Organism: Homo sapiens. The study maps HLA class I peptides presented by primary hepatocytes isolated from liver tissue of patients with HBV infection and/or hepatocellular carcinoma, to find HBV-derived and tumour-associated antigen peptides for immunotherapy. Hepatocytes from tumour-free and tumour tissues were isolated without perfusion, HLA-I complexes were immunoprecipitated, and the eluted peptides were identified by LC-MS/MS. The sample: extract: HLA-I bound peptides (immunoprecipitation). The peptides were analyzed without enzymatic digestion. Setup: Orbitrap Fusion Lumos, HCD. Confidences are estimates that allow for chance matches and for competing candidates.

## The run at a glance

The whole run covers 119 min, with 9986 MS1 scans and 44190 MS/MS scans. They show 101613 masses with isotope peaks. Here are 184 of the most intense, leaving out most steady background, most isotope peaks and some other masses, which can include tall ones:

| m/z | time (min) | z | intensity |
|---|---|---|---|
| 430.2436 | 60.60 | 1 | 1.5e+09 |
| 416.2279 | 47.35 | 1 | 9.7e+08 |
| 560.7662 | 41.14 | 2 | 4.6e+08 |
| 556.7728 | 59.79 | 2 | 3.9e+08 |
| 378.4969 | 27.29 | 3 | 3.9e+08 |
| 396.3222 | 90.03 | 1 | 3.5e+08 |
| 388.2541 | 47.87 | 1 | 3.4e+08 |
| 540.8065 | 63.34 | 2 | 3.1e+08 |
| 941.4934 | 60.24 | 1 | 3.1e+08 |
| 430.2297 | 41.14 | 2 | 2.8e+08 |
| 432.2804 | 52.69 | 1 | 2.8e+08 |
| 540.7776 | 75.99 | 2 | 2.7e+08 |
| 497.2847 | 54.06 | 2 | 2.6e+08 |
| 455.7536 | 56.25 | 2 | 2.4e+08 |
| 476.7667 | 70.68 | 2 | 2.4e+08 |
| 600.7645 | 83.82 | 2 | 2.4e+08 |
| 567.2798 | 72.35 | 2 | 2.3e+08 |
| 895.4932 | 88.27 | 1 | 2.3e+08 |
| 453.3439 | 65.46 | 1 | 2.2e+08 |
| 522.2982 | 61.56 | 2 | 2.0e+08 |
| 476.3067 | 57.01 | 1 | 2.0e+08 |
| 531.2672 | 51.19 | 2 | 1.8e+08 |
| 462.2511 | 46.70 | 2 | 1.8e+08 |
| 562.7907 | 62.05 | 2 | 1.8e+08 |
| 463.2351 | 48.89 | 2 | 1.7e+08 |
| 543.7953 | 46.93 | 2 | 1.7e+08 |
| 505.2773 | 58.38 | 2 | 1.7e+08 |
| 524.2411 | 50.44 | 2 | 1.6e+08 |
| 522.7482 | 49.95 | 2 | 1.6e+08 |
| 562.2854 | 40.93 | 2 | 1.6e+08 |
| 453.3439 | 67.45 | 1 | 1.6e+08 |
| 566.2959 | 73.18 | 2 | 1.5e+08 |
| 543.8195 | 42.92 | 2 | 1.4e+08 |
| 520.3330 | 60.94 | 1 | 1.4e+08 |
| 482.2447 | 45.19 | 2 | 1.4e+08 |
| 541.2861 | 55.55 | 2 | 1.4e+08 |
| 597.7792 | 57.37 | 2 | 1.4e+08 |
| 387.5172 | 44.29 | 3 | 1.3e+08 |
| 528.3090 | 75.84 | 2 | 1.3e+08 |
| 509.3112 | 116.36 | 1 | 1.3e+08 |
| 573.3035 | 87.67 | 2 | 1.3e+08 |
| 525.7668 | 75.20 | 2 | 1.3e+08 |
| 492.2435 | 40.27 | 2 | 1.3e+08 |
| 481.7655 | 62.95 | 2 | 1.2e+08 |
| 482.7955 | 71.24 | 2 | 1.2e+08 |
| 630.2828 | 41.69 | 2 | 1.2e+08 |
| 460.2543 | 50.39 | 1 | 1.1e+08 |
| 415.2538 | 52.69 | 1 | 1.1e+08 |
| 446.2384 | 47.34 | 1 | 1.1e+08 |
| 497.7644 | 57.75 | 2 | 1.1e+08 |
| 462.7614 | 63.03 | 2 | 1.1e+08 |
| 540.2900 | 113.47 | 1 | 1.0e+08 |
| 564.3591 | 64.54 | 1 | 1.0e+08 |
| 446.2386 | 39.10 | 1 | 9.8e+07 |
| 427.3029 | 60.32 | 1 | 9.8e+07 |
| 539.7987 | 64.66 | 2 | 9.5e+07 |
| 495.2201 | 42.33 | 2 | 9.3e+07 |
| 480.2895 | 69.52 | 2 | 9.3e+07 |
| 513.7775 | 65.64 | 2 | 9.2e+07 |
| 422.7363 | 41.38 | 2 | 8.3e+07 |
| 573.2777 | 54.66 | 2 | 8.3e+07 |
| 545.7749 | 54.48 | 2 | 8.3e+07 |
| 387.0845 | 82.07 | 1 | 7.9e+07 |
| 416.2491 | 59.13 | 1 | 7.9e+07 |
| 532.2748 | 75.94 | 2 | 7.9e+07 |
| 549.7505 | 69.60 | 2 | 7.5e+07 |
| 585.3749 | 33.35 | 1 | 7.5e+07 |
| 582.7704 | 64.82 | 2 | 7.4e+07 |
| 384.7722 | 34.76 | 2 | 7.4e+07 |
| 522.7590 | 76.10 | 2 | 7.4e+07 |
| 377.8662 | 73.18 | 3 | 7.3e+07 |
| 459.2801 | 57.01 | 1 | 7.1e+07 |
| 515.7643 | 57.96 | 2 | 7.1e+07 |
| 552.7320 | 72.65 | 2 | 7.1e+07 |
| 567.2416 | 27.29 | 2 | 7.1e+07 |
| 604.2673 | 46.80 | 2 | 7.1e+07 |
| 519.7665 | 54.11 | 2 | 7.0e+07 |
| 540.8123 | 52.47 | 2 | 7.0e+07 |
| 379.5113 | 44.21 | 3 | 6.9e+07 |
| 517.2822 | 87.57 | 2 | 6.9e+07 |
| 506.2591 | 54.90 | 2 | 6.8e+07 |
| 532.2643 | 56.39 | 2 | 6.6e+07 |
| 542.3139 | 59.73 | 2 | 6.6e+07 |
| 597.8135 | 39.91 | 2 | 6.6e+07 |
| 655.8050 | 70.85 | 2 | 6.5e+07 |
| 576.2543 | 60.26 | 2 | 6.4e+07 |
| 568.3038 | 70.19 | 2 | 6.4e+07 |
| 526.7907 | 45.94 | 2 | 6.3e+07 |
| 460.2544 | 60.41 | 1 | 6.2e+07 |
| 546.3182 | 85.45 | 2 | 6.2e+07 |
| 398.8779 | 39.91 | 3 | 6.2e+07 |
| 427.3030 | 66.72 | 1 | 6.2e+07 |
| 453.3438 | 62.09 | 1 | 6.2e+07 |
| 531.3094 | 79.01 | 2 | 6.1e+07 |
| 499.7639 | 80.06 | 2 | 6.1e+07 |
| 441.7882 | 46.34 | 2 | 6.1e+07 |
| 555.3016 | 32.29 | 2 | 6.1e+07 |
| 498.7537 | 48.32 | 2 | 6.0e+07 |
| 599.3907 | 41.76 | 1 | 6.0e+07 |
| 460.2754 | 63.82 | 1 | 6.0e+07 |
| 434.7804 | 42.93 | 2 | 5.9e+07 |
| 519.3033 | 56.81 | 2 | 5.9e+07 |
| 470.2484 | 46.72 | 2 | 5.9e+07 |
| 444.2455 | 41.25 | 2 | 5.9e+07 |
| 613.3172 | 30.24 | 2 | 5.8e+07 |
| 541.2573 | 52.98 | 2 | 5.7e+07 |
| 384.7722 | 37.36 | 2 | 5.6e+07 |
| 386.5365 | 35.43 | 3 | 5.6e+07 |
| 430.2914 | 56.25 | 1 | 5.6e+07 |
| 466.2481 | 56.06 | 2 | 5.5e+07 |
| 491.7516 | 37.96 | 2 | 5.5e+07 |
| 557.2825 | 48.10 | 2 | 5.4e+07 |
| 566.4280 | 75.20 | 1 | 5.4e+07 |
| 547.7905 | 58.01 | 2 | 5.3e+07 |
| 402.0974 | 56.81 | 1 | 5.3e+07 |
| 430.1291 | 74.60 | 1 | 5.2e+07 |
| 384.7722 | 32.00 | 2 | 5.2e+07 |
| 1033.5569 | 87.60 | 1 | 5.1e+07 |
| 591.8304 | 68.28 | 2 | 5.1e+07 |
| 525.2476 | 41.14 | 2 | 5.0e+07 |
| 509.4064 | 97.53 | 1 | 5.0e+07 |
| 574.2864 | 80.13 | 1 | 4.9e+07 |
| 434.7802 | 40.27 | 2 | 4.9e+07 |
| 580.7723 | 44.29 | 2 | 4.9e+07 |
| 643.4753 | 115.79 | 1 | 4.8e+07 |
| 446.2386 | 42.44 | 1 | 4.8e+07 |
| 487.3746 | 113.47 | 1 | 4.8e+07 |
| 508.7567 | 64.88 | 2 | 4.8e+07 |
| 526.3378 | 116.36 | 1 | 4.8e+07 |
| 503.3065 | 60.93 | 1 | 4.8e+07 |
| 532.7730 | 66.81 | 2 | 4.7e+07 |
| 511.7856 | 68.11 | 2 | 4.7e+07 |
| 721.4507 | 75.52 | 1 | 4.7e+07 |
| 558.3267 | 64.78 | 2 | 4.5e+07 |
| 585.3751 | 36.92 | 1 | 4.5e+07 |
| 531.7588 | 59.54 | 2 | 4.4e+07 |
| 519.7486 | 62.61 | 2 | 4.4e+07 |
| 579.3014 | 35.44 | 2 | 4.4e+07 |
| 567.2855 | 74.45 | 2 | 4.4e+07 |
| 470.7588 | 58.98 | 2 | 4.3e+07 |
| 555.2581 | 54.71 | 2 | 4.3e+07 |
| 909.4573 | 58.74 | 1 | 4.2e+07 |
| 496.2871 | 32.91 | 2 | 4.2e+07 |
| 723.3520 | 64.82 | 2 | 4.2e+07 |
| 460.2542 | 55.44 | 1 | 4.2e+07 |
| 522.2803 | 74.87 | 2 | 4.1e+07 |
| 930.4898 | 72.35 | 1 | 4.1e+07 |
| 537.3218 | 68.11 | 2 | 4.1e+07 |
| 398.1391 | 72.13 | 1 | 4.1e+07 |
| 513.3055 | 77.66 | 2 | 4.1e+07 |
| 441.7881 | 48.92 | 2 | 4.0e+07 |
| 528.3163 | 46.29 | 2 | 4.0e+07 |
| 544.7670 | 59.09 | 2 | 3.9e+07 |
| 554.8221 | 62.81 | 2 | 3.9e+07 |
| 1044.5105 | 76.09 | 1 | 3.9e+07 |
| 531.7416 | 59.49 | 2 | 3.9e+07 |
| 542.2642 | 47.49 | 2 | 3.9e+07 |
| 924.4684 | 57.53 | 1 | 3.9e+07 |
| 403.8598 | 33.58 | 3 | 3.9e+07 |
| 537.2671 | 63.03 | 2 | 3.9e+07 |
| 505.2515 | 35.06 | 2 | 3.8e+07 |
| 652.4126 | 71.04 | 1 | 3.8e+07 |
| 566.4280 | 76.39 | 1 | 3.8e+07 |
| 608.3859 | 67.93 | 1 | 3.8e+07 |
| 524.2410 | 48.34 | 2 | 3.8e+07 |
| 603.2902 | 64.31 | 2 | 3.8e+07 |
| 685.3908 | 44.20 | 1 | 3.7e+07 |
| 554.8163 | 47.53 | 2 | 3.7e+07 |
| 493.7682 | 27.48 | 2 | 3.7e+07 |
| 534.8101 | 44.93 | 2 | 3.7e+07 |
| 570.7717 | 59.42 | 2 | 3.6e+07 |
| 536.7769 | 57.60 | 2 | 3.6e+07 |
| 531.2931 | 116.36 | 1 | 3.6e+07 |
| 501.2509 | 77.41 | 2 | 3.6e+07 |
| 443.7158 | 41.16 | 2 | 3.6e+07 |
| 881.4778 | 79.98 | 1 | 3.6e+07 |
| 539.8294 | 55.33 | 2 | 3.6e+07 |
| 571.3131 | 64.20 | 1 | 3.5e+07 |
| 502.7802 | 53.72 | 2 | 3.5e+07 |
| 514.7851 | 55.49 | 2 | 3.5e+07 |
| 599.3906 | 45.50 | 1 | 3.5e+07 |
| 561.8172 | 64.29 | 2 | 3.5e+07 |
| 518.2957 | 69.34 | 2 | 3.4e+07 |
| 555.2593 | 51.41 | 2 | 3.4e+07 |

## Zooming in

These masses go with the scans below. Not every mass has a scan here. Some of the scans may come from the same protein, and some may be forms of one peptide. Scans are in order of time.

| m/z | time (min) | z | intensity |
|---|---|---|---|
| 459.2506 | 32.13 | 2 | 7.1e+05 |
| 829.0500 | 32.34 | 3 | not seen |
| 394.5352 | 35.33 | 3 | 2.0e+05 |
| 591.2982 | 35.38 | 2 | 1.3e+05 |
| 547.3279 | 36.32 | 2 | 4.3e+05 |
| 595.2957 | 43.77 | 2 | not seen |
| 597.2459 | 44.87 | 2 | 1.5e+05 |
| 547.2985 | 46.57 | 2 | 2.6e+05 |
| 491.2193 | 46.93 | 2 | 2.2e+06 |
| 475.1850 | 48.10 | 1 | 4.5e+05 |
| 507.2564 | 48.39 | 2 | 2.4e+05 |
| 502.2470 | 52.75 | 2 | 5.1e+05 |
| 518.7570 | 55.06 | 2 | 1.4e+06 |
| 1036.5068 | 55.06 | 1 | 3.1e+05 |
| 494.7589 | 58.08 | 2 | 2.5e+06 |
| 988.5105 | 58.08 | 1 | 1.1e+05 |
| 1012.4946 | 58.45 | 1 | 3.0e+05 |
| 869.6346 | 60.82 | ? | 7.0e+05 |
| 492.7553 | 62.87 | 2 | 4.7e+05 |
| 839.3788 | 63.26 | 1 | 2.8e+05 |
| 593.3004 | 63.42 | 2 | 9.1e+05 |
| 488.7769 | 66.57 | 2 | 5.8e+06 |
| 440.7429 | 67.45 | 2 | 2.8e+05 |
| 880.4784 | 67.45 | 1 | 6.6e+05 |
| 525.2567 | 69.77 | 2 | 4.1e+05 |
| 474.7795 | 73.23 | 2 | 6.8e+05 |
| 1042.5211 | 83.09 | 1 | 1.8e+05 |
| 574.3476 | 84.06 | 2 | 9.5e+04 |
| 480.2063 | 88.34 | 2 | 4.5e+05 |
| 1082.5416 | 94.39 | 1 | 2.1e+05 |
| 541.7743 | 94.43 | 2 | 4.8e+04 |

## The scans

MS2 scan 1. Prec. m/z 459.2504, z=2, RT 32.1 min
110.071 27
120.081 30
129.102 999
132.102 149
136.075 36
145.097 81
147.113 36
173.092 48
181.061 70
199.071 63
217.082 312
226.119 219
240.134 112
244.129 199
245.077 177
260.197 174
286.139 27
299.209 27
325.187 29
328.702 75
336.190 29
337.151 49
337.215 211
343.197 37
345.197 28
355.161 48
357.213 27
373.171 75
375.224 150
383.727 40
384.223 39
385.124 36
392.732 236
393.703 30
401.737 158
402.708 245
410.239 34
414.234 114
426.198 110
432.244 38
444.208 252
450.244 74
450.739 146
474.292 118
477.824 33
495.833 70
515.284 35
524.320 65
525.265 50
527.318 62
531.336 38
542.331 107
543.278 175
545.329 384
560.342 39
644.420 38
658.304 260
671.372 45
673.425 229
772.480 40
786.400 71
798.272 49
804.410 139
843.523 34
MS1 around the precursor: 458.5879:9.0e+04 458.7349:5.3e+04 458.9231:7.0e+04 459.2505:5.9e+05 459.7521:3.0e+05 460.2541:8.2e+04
Identified fragments:
132.10	y1 +L
260.20	y2 +K
375.22	y3 +D
474.29	y4 +V
545.33	y5 +A
673.43	y6 +K
337.22	y6++
401.74	y7++ +E
245.08	b2 +DE
373.17	b3 +K
444.21	b4 +A
543.28	b5 +V
658.30	b6 +D
786.40	b7 +K
393.70	b7++
357.21	y3-H2O
527.32	y5-H2O
328.70	y6-NH3++
392.73	y7-H2O++
355.16	b3-H2O
426.20	b4-H2O
525.27	b5-H2O
217.08	a2
515.28	a5
450.24	precursor-H2O++
450.74	precursor-NH3++
244.13	int. DK
286.14	int. AVD
299.21	int. KAV
343.20	int. VDK
414.23	int. KAVD
Proposed peptide: DEKAVDKL
ID confidence: 99%

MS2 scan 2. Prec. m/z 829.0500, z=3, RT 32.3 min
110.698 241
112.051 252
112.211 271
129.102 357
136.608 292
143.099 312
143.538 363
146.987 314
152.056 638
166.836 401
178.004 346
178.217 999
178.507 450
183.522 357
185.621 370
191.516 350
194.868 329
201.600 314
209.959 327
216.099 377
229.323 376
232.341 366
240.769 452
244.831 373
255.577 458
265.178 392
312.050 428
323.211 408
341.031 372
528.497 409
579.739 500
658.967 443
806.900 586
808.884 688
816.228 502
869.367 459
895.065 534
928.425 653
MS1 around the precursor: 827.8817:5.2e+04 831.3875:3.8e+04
Identified fragments: no ion series assigned
Proposed peptide: unidentified

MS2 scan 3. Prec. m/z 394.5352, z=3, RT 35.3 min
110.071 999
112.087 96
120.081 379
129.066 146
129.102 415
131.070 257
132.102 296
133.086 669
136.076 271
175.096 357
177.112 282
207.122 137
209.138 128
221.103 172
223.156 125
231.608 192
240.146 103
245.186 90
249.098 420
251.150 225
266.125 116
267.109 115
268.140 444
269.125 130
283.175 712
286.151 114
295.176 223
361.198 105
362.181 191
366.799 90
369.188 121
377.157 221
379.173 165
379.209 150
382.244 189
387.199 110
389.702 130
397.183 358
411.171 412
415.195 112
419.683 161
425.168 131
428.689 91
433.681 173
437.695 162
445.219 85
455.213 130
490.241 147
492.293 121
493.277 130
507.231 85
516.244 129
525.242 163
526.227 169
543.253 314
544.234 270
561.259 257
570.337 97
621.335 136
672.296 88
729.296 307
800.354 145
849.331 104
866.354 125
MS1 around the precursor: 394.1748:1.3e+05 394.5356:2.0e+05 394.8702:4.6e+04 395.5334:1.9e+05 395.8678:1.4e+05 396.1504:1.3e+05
Identified fragments:
132.10	y1 +L
245.19	y2 +L
382.24	y3 +H
286.15	b2 +ER
415.20	b3 +E
544.23	b4 +E
672.30	b5 +Q
800.35	b6 +Q
492.29	y4-H2O
493.28	y4-NH3
621.34	y5-NH3
268.14	b2-H2O
269.13	b2-NH3
397.18	b3-H2O
526.23	b4-H2O
387.20	a3
516.24	a4
379.21	int. QHL
543.25	int. REEQ
110.07	Imm-H
112.09	Imm-R-NH3
Proposed peptide: EREEQQHLL
ID confidence: 99%

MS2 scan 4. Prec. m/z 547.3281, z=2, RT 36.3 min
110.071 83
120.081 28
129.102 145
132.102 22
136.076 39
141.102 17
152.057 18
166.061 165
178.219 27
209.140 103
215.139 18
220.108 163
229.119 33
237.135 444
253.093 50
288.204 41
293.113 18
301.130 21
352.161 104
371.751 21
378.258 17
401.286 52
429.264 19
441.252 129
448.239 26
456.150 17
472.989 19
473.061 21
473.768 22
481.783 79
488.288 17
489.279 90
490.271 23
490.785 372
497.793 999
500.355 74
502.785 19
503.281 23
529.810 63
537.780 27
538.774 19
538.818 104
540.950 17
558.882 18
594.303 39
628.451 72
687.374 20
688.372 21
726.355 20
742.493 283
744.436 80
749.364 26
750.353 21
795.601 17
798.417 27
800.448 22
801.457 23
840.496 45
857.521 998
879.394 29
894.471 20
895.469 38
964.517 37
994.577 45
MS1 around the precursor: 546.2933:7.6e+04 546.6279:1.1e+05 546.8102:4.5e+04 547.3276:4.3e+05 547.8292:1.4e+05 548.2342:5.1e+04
Identified fragments:
132.10	y1 +I
288.20	y2 +R
401.29	y3 +L
500.36	y4 +V
628.45	y5 +K
742.49	y6 +N
371.75	y6++
857.52	y7 +D
429.26	y7++
994.58	y8 +H
497.79	y8++
237.14	b2 +VH
352.16	b3 +D
594.30	b5 +NK
481.78	b8++ +VLR
840.50	y7-NH3
489.28	y8-NH3++
209.14	a2
538.82	precursor-NH3++
253.09	int. HD
110.07	Imm-H
Proposed peptide: VHDNKVLRI
ID confidence: 99%

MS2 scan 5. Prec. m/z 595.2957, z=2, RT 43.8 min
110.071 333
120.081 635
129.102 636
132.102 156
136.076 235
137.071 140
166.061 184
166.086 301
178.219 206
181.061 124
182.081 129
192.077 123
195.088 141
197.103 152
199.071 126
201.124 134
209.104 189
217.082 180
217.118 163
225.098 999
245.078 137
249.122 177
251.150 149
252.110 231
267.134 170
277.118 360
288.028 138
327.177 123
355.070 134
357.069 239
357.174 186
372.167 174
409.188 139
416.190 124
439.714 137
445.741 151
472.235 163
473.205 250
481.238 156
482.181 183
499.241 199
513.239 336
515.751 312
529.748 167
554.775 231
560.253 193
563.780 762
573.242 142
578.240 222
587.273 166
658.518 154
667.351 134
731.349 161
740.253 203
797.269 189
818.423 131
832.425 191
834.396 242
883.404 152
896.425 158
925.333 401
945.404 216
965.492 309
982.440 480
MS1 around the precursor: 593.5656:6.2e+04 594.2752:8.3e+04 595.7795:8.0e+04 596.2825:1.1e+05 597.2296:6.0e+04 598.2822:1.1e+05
Identified fragments:
132.10	y1 +I
818.42	y7
965.49	y8 +F
225.10	b2 +SH
372.17	b3 +F
573.24	b5 +NS
945.40	b8 +KDE
473.21	b8++
529.75	b9++ +L
197.10	a2
110.07	Imm-H
120.08	Imm-F
Proposed peptide: SHFNSKDELI
ID confidence: 75%
Other candidates: another sequence or form (25%)

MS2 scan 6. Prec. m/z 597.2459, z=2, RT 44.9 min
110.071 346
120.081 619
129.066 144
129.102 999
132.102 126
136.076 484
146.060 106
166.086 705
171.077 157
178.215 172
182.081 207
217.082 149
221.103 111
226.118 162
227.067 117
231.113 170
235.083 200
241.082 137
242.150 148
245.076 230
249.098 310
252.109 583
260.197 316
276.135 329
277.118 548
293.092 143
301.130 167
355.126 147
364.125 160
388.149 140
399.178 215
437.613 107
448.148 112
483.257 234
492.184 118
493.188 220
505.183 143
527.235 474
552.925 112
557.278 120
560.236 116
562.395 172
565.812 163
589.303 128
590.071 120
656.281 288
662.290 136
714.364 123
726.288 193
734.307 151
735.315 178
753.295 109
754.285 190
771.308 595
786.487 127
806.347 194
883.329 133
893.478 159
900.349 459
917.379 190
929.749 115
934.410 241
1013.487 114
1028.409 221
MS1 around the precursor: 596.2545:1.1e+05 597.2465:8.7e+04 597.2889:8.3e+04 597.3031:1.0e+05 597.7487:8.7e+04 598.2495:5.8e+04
Identified fragments:
166.09	y1 +F
252.11	b2 +NH
399.18	b3 +F
527.24	b4 +Q
656.28	b5 +E
771.31	b6 +D
900.35	b7 +E
1028.41	b8 +Q
276.14	y2-H2O
277.12	y2-NH3
235.08	b2-NH3
753.30	b6-H2O
754.29	b6-NH3
883.33	b7-NH3
110.07	Imm-H
120.08	Imm-F
Proposed peptide: NHFQEDEQF
ID confidence: 99%

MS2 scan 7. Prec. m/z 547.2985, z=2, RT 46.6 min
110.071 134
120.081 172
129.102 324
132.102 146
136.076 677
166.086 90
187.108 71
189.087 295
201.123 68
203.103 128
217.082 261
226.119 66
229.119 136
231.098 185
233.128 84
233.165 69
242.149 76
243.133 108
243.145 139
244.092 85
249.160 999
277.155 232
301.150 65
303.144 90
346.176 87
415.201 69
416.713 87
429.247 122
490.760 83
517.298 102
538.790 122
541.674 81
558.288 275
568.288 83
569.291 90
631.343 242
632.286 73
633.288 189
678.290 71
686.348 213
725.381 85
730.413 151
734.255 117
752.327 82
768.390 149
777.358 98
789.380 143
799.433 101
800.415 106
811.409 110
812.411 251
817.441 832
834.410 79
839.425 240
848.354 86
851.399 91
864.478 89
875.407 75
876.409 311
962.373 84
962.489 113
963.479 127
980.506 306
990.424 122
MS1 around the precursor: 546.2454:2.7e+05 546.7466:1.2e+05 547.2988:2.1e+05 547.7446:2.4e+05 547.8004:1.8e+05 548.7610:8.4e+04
Identified fragments:
132.10	y1 +L
517.30	y4 +KEQ
631.34	y5 +N
730.41	y6 +V
817.44	y7 +S
980.51	y8 +Y
490.76	y8++
277.16	b2 +IY
962.49	b8
242.15	y2-H2O
243.13	y2-NH3
799.43	y7-H2O
800.42	y7-NH3
963.48	y8-NH3
346.18	b3-H2O
249.16	a2
538.79	precursor-NH3++
187.11	int. SV
243.15	int. NK
301.15	int. SVN
429.25	int. SVNK
136.08	Imm-Y
Proposed peptide: IYSVNKEQL
ID confidence: 99%

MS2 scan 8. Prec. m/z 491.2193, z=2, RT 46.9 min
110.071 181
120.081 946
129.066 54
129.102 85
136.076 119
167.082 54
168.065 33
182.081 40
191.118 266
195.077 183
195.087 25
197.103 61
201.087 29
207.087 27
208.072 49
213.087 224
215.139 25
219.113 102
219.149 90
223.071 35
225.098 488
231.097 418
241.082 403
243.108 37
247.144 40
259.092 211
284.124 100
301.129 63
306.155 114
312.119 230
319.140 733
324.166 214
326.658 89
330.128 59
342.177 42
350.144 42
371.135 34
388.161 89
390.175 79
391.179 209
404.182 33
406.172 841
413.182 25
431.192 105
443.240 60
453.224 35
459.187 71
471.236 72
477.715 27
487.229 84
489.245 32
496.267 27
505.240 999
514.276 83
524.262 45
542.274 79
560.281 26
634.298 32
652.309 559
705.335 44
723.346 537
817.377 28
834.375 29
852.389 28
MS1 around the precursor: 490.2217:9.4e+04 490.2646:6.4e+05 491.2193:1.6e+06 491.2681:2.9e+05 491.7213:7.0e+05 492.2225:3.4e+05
Identified fragments:
182.08	y1 +Y
319.14	y2 +H
406.17	y3 +S
505.24	y4 +V
652.31	y5 +F
326.66	y5++
723.35	y6 +A
852.39	y7 +E
259.09	b2 +EE
330.13	b3 +A
301.13	y2-H2O
388.16	y3-H2O
487.23	y4-H2O
634.30	y5-H2O
705.34	y6-H2O
834.38	y7-H2O
241.08	b2-H2O
312.12	b3-H2O
459.19	b4-H2O
231.10	a2
191.12	int. AF-CO
197.10	int. SH-CO
201.09	int. EA
207.09	int. SH-H2O
219.11	int. AF
219.15	int. FV-CO
225.10	int. SH
247.14	int. FV
306.16	int. VSH-H2O
324.17	int. VSH
471.24	int. FVSH
110.07	Imm-H
120.08	Imm-F
136.08	Imm-Y
Proposed peptide: EEAFVSHY
ID confidence: 99%

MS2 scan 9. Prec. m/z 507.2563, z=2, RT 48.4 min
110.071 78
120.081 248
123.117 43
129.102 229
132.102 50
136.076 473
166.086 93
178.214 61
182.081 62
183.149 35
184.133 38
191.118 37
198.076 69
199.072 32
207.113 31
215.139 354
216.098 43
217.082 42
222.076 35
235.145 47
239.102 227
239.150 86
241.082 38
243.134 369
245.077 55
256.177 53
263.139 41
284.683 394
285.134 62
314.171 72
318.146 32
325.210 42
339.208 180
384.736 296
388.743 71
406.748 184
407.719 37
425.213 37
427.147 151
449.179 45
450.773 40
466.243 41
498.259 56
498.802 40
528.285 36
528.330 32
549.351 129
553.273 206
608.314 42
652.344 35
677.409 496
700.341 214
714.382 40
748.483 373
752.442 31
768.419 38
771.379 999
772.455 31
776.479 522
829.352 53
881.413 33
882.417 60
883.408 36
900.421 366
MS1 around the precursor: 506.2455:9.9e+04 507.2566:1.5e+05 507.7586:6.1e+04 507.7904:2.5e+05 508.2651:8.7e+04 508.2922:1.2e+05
Identified fragments:
182.08	y1 +Y
466.24	y3 +QR
553.27	y4 +S
700.34	y5 +F
771.38	y6 +A
900.42	y7 +E
243.13	b2 +IE
314.17	b3 +A
882.42	y7-H2O
215.14	a2
216.10	int. SQ
120.08	Imm-F
136.08	Imm-Y
Proposed peptide: IEAFSQRY
ID confidence: 99%

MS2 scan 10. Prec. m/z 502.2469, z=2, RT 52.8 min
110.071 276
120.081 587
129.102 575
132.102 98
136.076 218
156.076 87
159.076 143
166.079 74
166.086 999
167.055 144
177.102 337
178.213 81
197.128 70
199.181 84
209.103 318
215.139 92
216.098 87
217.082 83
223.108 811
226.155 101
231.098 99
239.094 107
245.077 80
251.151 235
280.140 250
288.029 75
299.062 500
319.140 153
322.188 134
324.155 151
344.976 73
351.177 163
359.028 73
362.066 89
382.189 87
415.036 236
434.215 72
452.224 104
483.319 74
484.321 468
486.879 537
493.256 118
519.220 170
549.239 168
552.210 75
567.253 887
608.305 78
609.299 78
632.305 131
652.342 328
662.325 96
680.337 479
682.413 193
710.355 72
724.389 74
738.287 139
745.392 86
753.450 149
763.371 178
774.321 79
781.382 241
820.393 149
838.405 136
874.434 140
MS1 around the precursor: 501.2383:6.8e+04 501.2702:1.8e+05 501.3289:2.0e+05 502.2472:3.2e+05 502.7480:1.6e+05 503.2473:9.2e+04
Identified fragments:
166.09	y1 +F
223.11	y2 +G
324.16	y3 +T
209.10	b2 +AH
280.14	b3 +A
351.18	b4 +A
452.22	b5 +T
567.25	b6 +D
680.34	b7 +I
781.38	b8 +T
838.41	b9 +G
434.22	b5-H2O
549.24	b6-H2O
662.33	b7-H2O
763.37	b8-H2O
382.19	b8-H2O++
820.39	b9-H2O
652.34	a7
159.08	int. TG
197.13	int. IT-H2O
215.14	int. IT
217.08	int. TD
110.07	Imm-H
120.08	Imm-F
Proposed peptide: AHAATDITGF
ID confidence: 99%

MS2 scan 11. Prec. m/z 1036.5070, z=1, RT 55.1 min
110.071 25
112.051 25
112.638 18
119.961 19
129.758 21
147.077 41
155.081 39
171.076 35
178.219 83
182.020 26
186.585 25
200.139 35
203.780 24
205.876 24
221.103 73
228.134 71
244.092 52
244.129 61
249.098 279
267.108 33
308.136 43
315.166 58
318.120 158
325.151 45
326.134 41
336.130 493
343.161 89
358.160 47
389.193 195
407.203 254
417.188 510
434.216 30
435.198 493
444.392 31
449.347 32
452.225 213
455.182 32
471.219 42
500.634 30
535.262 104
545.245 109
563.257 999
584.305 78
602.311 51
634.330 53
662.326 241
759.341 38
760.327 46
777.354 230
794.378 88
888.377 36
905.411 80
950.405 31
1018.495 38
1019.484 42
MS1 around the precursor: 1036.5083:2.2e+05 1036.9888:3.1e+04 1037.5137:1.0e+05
Identified fragments:
602.31	y5
249.10	b2 +[-17.0265]-QH
336.13	b3 +S
435.20	b4 +V
563.26	b5 +Q
662.33	b6 +V
777.35	b7 +D
905.41	b8 +Q
584.31	y5-H2O
417.19	b4-H2O
545.25	b5-H2O
759.34	b7-H2O
760.33	b7-NH3
888.38	b8-NH3
221.10	a2
308.14	a3
407.20	a4
535.26	a5
634.33	a6
1018.50	precursor-H2O
1019.48	precursor-NH3
200.14	int. VQ-CO
228.13	int. VQ
244.09	int. DQ
315.17	int. SVQ
343.16	int. QVD
452.23	int. HSVQ
471.22	int. QVDQ
110.07	Imm-H
Proposed peptide: [-17.0265]-QHSVQVDQL
ID confidence: 99%

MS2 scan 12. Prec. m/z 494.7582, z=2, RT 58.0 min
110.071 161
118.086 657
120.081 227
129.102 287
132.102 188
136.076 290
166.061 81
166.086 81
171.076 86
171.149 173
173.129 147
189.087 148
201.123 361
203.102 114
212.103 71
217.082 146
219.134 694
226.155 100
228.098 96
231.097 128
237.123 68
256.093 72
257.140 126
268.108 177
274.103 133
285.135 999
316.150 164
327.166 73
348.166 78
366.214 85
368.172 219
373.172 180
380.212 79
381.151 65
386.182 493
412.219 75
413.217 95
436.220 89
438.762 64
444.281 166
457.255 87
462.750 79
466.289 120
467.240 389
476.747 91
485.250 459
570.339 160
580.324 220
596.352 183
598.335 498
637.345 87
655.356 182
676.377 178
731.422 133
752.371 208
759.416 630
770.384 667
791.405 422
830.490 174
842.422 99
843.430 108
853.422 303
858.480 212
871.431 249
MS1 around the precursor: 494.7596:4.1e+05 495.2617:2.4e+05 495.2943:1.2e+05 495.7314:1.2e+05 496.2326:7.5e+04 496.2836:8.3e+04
Identified fragments:
118.09	y1 +V
219.13	y2 +T
285.14	b2 +FH
386.18	b3 +T
485.25	b4 +V
598.34	b5 +I
655.36	b6 +G
770.38	b7 +D
871.43	b8 +T
436.22	b8++
201.12	y2-H2O
316.15	y3-H2O
373.17	y4-H2O
412.22	y8-H2O++
368.17	b3-H2O
467.24	b4-H2O
580.32	b5-H2O
637.35	b6-H2O
752.37	b7-H2O
853.42	b8-H2O
257.14	a2
457.26	a4
570.34	a5
843.43	a8
189.09	int. DT-CO
217.08	int. DT
256.09	int. GDT-H2O
274.10	int. GDT
110.07	Imm-H
120.08	Imm-F
Proposed peptide: FHTVIGDTV
ID confidence: 99%

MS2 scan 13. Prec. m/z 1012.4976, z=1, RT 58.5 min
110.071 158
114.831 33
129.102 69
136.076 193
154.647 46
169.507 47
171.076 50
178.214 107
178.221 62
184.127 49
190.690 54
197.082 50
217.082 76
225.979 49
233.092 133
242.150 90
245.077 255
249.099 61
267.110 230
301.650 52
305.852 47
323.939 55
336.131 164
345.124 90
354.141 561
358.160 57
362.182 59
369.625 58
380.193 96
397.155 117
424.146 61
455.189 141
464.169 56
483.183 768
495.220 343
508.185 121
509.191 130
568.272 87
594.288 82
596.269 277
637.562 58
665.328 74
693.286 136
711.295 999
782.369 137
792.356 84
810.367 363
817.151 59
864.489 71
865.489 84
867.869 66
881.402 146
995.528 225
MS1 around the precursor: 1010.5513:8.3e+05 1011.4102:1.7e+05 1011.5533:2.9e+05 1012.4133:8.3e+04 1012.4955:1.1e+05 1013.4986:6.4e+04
Identified fragments:
217.08	b2 +SE
354.14	b3 +H
483.18	b4 +E
596.27	b5 +L
711.30	b6 +D
810.37	b7 +V
881.40	b8 +A
693.29	b6-H2O
792.36	b7-H2O
455.19	a4
568.27	a5
782.37	a7
249.10	int. EH-H2O
267.11	int. EH
358.16	int. ELD
362.18	int. HEL-H2O
380.19	int. HEL
495.22	int. HELD
110.07	Imm-H
Proposed peptide: SEHELDVAL
ID confidence: 99%

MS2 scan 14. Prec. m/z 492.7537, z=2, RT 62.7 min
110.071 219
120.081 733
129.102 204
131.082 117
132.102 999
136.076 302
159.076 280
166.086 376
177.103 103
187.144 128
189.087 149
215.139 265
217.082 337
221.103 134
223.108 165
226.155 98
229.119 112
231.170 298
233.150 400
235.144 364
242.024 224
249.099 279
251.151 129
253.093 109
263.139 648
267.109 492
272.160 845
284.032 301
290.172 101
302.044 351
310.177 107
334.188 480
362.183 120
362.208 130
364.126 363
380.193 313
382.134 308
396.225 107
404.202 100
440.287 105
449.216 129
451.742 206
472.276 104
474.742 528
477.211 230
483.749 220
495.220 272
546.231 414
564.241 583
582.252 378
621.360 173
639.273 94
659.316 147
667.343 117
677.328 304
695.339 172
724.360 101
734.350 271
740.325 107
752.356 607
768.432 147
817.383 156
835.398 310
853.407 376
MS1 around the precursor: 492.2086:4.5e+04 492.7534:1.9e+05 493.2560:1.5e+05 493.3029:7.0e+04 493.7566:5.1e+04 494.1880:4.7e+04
Identified fragments:
132.10	y1 +L
233.15	y2 +T
290.17	y3 +G
267.11	b2 +EH
382.13	b3 +D
495.22	b4 +L
582.25	b5 +S
695.34	b6 +L
752.36	b7 +G
853.41	b8 +T
215.14	y2-H2O
272.16	y3-H2O
472.28	y5-H2O
249.10	b2-H2O
364.13	b3-H2O
477.21	b4-H2O
564.24	b5-H2O
677.33	b6-H2O
734.35	b7-H2O
835.40	b8-H2O
667.34	a6
724.36	a7
483.75	precursor-H2O++
131.08	int. GT-CO
159.08	int. GT
229.12	int. DL
253.09	int. HD
110.07	Imm-H
Proposed peptide: EHDLSLGTL
ID confidence: 99%

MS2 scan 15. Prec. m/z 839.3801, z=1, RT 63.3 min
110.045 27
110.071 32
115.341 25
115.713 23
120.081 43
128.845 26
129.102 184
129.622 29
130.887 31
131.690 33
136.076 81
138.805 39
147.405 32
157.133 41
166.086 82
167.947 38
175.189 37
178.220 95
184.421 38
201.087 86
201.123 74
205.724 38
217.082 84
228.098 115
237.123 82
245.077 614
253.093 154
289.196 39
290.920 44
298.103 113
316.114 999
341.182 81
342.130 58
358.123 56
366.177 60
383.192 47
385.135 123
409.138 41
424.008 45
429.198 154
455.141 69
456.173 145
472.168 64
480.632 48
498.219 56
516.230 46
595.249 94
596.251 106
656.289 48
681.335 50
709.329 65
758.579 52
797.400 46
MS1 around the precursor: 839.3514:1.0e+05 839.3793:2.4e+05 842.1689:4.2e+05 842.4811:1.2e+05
Identified fragments:
166.09	y1 +F
237.12	y2 +A
245.08	b2 +DE
316.11	b3 +A
429.20	b4 +L
516.23	b5 +S
498.22	b5-H2O
656.29	b7-H2O
217.08	a2
201.09	int. EA
201.12	int. LS
120.08	Imm-F
Proposed peptide: DEALSSAF
ID confidence: 99%

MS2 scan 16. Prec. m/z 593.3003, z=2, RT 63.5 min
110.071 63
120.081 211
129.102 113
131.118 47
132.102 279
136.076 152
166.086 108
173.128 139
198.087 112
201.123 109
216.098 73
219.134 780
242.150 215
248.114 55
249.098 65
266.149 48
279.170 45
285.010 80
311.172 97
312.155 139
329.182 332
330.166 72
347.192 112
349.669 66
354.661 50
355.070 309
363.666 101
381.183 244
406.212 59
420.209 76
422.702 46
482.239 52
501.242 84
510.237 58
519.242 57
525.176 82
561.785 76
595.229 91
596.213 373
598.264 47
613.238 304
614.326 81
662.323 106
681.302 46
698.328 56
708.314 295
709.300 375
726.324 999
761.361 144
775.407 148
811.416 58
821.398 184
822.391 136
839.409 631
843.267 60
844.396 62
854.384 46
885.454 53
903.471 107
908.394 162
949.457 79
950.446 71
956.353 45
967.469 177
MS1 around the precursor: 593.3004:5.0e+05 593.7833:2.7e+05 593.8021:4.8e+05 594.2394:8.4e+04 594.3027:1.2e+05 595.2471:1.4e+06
Identified fragments:
132.10	y1 +L
219.13	y2 +S
347.19	y3 +Q
613.24	b5
726.32	b6 +L
363.67	b6++
839.41	b7 +L
420.21	b7++
967.47	b8 +Q
201.12	y2-H2O
329.18	y3-H2O
330.17	y3-NH3
248.11	b2-H2O
249.10	b2-NH3
525.18	b4-NH3
595.23	b5-H2O
596.21	b5-NH3
662.32	b6-CH4SO
708.31	b6-H2O
709.30	b6-NH3
354.66	b6-H2O++
775.41	b7-CH4SO
821.40	b7-H2O
903.47	b8-CH4SO
949.46	b8-H2O
950.45	b8-NH3
519.24	b9-NH3++
698.33	a6
811.42	a7
198.09	int. QS-H2O
216.10	int. QS
242.15	int. LQ
110.07	Imm-H
Proposed peptide: QHM[+15.9949]EALLQSL
ID confidence: 99%

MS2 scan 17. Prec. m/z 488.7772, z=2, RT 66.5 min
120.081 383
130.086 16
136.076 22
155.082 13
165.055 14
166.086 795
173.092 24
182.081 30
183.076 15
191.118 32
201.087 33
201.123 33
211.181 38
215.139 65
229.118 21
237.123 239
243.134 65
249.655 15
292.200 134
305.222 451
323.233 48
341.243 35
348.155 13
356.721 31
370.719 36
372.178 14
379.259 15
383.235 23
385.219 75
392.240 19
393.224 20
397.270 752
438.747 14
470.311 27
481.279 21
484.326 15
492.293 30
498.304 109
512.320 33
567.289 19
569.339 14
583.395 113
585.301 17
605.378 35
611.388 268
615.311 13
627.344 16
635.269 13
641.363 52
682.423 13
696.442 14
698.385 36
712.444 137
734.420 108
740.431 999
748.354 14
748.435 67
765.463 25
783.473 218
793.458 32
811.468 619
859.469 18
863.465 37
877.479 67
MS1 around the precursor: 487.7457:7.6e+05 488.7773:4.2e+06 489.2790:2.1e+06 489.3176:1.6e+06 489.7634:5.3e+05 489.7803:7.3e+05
Identified fragments:
166.09	y1 +F
237.12	y2 +A
748.44	y6
877.48	y7 +E
229.12	b2 +VE
385.22	b3 +R
498.30	b4 +L
249.66	b4++
611.39	b5 +I
740.43	b6 +E
370.72	b6++
811.47	b7 +A
348.16	y3-H2O
859.47	y7-H2O
481.28	b4-NH3
793.46	b7-H2O
201.12	a2
470.31	a4
583.40	a5
783.47	a7
173.09	int. EA-CO
183.08	int. EA-H2O
201.09	int. EA
215.14	int. IE-CO
243.13	int. IE
512.32	int. ERLI
120.08	Imm-F
Proposed peptide: VERLIEAF
ID confidence: 99%

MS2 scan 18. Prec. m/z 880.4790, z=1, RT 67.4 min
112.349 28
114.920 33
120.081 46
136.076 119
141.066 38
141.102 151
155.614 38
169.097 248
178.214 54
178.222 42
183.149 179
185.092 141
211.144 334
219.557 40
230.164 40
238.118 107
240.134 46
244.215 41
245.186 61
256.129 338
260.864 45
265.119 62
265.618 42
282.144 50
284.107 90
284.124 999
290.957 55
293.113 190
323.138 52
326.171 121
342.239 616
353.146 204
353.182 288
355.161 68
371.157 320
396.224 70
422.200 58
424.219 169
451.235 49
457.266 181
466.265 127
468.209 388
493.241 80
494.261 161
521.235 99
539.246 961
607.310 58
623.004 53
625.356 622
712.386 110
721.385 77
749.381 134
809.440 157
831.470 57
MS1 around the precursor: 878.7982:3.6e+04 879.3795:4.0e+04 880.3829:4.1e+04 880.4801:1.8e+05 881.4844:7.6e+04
Identified fragments:
245.19	y2 +LL
342.24	y3 +P
457.27	y4 +D
625.36	y6 +PA
712.39	y7 +S
809.44	y8 +P
169.10	b2 +AP
256.13	b3 +S
353.18	b4 +P
424.22	b5 +A
539.25	b6 +D
749.38	b8 +PL
521.24	b6-H2O
141.10	a2
396.22	a5
721.39	a8
183.15	int. PL-CO
185.09	int. PS
211.14	int. PL
282.14	int. PSP
284.12	int. PAD
326.17	int. DPL
371.16	int. SPAD
468.21	int. PSPAD
494.26	int. PADPL
Proposed peptide: APSPADPLL
ID confidence: 99%

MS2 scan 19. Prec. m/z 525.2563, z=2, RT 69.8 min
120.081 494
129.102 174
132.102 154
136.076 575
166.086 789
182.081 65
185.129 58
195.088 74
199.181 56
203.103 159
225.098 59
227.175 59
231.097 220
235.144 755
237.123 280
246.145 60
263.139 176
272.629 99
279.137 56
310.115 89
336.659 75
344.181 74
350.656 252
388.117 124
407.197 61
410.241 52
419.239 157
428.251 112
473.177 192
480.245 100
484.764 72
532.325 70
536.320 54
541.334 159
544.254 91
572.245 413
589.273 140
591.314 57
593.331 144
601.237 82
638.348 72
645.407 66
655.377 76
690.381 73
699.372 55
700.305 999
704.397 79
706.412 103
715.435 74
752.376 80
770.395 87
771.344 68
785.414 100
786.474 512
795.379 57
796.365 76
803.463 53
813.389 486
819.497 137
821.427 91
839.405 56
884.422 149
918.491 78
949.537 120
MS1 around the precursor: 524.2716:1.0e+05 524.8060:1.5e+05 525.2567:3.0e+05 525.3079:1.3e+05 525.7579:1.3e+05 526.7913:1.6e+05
Identified fragments:
166.09	y1 +F
237.12	y2 +A
195.09	b2 +GH
310.12	b3 +D
473.18	b4 +Y
572.25	b5 +V
700.31	b6 +Q
350.66	b6++
813.39	b7 +L
407.20	b7++
884.42	b8 +A
795.38	b7-H2O
796.37	b7-NH3
544.25	a5
185.13	int. LA
120.08	Imm-F
136.08	Imm-Y
Proposed peptide: GHDYVQLAF
ID confidence: 99%
Another precursor seems to contribute: VYADKLLNI [z=2] - y1 132.10, y2 246.15, b2 263.14, b6 690.38, y6 715.44, y7 786.47, b7 803.46, y8 949.54

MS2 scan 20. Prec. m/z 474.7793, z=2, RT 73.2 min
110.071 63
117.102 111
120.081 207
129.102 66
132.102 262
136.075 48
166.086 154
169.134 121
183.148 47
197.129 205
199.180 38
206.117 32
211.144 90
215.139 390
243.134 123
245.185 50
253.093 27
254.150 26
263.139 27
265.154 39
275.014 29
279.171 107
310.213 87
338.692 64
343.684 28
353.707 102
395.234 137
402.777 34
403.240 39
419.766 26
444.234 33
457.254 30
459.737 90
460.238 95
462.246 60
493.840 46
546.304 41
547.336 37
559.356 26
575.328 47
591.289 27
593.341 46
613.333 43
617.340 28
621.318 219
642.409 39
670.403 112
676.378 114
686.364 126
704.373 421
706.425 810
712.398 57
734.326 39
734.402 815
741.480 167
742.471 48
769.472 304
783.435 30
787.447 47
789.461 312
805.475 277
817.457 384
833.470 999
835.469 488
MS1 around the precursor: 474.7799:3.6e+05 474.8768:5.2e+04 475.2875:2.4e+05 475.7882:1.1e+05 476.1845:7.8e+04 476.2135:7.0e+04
Identified fragments:
132.10	y1 +L
245.19	y2 +L
559.36	y5 +RAS
706.43	y6 +F
835.47	y7 +E
243.13	b2 +LE
546.30	b4 +FR
617.34	b5 +A
704.37	b6 +S
817.46	b7 +L
686.36	b6-H2O
343.68	b6-H2O++
215.14	a2
676.38	a6
789.46	a7
462.25	int. FRAS
120.08	Imm-F
Proposed peptide: LEFRASLL
ID confidence: 99%

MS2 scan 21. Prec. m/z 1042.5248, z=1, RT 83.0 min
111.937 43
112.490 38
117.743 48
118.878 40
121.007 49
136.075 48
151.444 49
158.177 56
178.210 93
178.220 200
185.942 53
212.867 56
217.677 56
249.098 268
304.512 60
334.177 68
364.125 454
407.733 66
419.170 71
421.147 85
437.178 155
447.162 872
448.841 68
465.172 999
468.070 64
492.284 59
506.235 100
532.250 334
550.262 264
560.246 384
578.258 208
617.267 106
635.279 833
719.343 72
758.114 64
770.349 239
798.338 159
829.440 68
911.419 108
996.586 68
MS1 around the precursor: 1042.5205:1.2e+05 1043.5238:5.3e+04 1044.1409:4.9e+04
Identified fragments:
249.10	b2 +[-17.0265]-QH
364.13	b3 +D
465.17	b4 +T
578.26	b5 +I
635.28	b6 +G
798.34	b7 +Y
911.42	b8 +L
447.16	b4-H2O
560.25	b5-H2O
617.27	b6-H2O
437.18	a4
550.26	a5
770.35	a7
334.18	int. IGY
136.08	Imm-Y
Proposed peptide: [-17.0265]-QHDTIGYLL
ID confidence: 99%

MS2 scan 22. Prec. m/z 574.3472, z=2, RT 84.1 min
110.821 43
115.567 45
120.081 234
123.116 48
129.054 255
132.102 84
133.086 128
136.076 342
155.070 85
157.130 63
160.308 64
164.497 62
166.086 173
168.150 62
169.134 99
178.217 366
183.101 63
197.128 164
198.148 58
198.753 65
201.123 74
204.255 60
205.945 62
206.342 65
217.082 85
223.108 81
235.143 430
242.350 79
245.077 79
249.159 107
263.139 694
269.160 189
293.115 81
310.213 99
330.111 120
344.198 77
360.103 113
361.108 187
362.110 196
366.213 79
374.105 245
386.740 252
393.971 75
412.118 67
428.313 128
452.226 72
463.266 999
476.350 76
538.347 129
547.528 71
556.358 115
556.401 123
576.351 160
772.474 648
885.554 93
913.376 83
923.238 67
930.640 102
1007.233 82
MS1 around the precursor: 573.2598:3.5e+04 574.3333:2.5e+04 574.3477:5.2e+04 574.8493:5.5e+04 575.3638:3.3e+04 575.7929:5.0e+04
Identified fragments:
132.10	y1 +L
269.16	y2 +H
366.21	y3 +P
463.27	y4 +P
576.35	y5 +L
772.47	y7 +PV
386.74	y7++
885.55	y8 +I
263.14	b2 +VY
235.14	a2
169.13	int. PV-CO
197.13	int. PV
310.21	int. IPV
136.08	Imm-Y
Proposed peptide: VYIPVLPPHL
ID confidence: 99%

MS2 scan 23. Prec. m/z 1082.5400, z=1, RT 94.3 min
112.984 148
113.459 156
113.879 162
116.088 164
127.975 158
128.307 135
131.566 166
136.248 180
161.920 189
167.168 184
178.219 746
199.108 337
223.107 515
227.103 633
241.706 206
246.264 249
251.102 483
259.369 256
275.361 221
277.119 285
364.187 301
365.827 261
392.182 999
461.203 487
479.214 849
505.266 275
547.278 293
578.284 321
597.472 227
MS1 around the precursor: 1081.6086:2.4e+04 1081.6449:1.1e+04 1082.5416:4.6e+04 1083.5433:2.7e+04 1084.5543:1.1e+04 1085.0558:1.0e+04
Identified fragments:
392.18	y3 +PEF
505.27	y4 +L
251.10	b2 +SY
364.19	b3 +I
479.21	b4 +D
578.28	b5 +V
277.12	y2-H2O
461.20	b4-H2O
223.11	a2
199.11	int. PE-CO
227.10	int. PE
Proposed peptide: SYIDVLPEF
ID confidence: 99%

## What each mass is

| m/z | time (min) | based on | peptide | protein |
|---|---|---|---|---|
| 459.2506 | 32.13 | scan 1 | DEKAVDKL | SMC1A |
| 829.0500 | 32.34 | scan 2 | unknown | - |
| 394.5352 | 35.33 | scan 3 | EREEQQHLL | MTCL2 |
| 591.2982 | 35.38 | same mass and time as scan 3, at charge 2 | EREEQQHLL | MTCL2 |
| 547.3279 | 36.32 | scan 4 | VHDNKVLRI | NOL11 |
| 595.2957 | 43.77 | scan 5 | SHFNSKDELI (uncertain) | PNPLA2, if the peptide is right |
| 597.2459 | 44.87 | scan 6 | NHFQEDEQF | SEPHS1 |
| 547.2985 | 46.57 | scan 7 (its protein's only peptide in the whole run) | IYSVNKEQL | XIAP (rests on one peptide) |
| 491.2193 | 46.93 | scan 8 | EEAFVSHY | DENND1A |
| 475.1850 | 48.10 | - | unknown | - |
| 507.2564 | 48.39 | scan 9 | IEAFSQRY | IQSEC1 (or a close relative) |
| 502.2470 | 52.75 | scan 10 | AHAATDITGF | SEPHS1 (or a close relative) |
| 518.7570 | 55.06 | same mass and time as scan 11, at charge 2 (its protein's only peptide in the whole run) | [-17.0265]-QHSVQVDQL | IKBKG (rests on one peptide) |
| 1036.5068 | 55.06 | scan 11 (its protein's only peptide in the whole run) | [-17.0265]-QHSVQVDQL | IKBKG (rests on one peptide) |
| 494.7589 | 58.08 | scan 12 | FHTVIGDTV | NOL11 |
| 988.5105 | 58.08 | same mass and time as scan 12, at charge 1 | FHTVIGDTV | NOL11 |
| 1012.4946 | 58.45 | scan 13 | SEHELDVAL | MTCL2 |
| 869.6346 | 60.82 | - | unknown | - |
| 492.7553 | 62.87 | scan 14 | EHDLSLGTL | GMIP |
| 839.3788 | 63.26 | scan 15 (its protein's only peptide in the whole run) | DEALSSAF | ASAP3 (rests on one peptide) |
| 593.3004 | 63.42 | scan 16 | QHM[+15.9949]EALLQSL | SLFN5 (or a close relative) |
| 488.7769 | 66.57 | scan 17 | VERLIEAF | IQSEC1 (or a close relative) |
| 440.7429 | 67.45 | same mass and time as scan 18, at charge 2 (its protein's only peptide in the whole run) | APSPADPLL | CDC42EP5 (rests on one peptide) |
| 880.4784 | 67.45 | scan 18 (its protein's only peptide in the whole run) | APSPADPLL | CDC42EP5 (rests on one peptide) |
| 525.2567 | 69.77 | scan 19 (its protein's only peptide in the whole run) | GHDYVQLAF | PGM2L1 (rests on one peptide) |
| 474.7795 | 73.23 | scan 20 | LEFRASLL | BAAT |
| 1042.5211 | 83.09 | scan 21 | [-17.0265]-QHDTIGYLL | NAA25 |
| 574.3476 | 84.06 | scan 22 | VYIPVLPPHL | DENND1A |
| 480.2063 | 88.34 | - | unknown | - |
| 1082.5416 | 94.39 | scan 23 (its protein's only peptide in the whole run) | SYIDVLPEF | MET (rests on one peptide) |
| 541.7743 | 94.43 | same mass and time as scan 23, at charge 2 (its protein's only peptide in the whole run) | SYIDVLPEF | MET (rests on one peptide) |

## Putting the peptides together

- Scans 3 and 13: 2 peptides of Microtubule cross-linking factor 2 (MTCL2, O94964). These scans cover residues 549-557 and 1053-1061 of its 1661 residues.
- Scans 4 and 12: 2 peptides of Nucleolar protein 11 (NOL11, Q9H8H0). These scans cover residues 81-89 and 429-437 of its 719 residues.
- Scans 6 and 10: 2 peptides of Selenide, water dikinase 1 (SEPHS1, P49903). These scans cover residues 48-56 and 260-269 of its 392 residues. 1 of the peptides could also come from a close relative.
- Scans 8 and 22: 2 peptides of DENN domain-containing protein 1A (DENND1A, Q8TEH3). These scans cover residues 226-235 and 339-346 of its 1009 residues.
- Scans 9 and 17: 2 peptides of IQ motif and SEC7 domain-containing protein 1 (IQSEC1, Q6DN90). These scans cover residues 624-635 of its 963 residues. Each could also come from a close relative.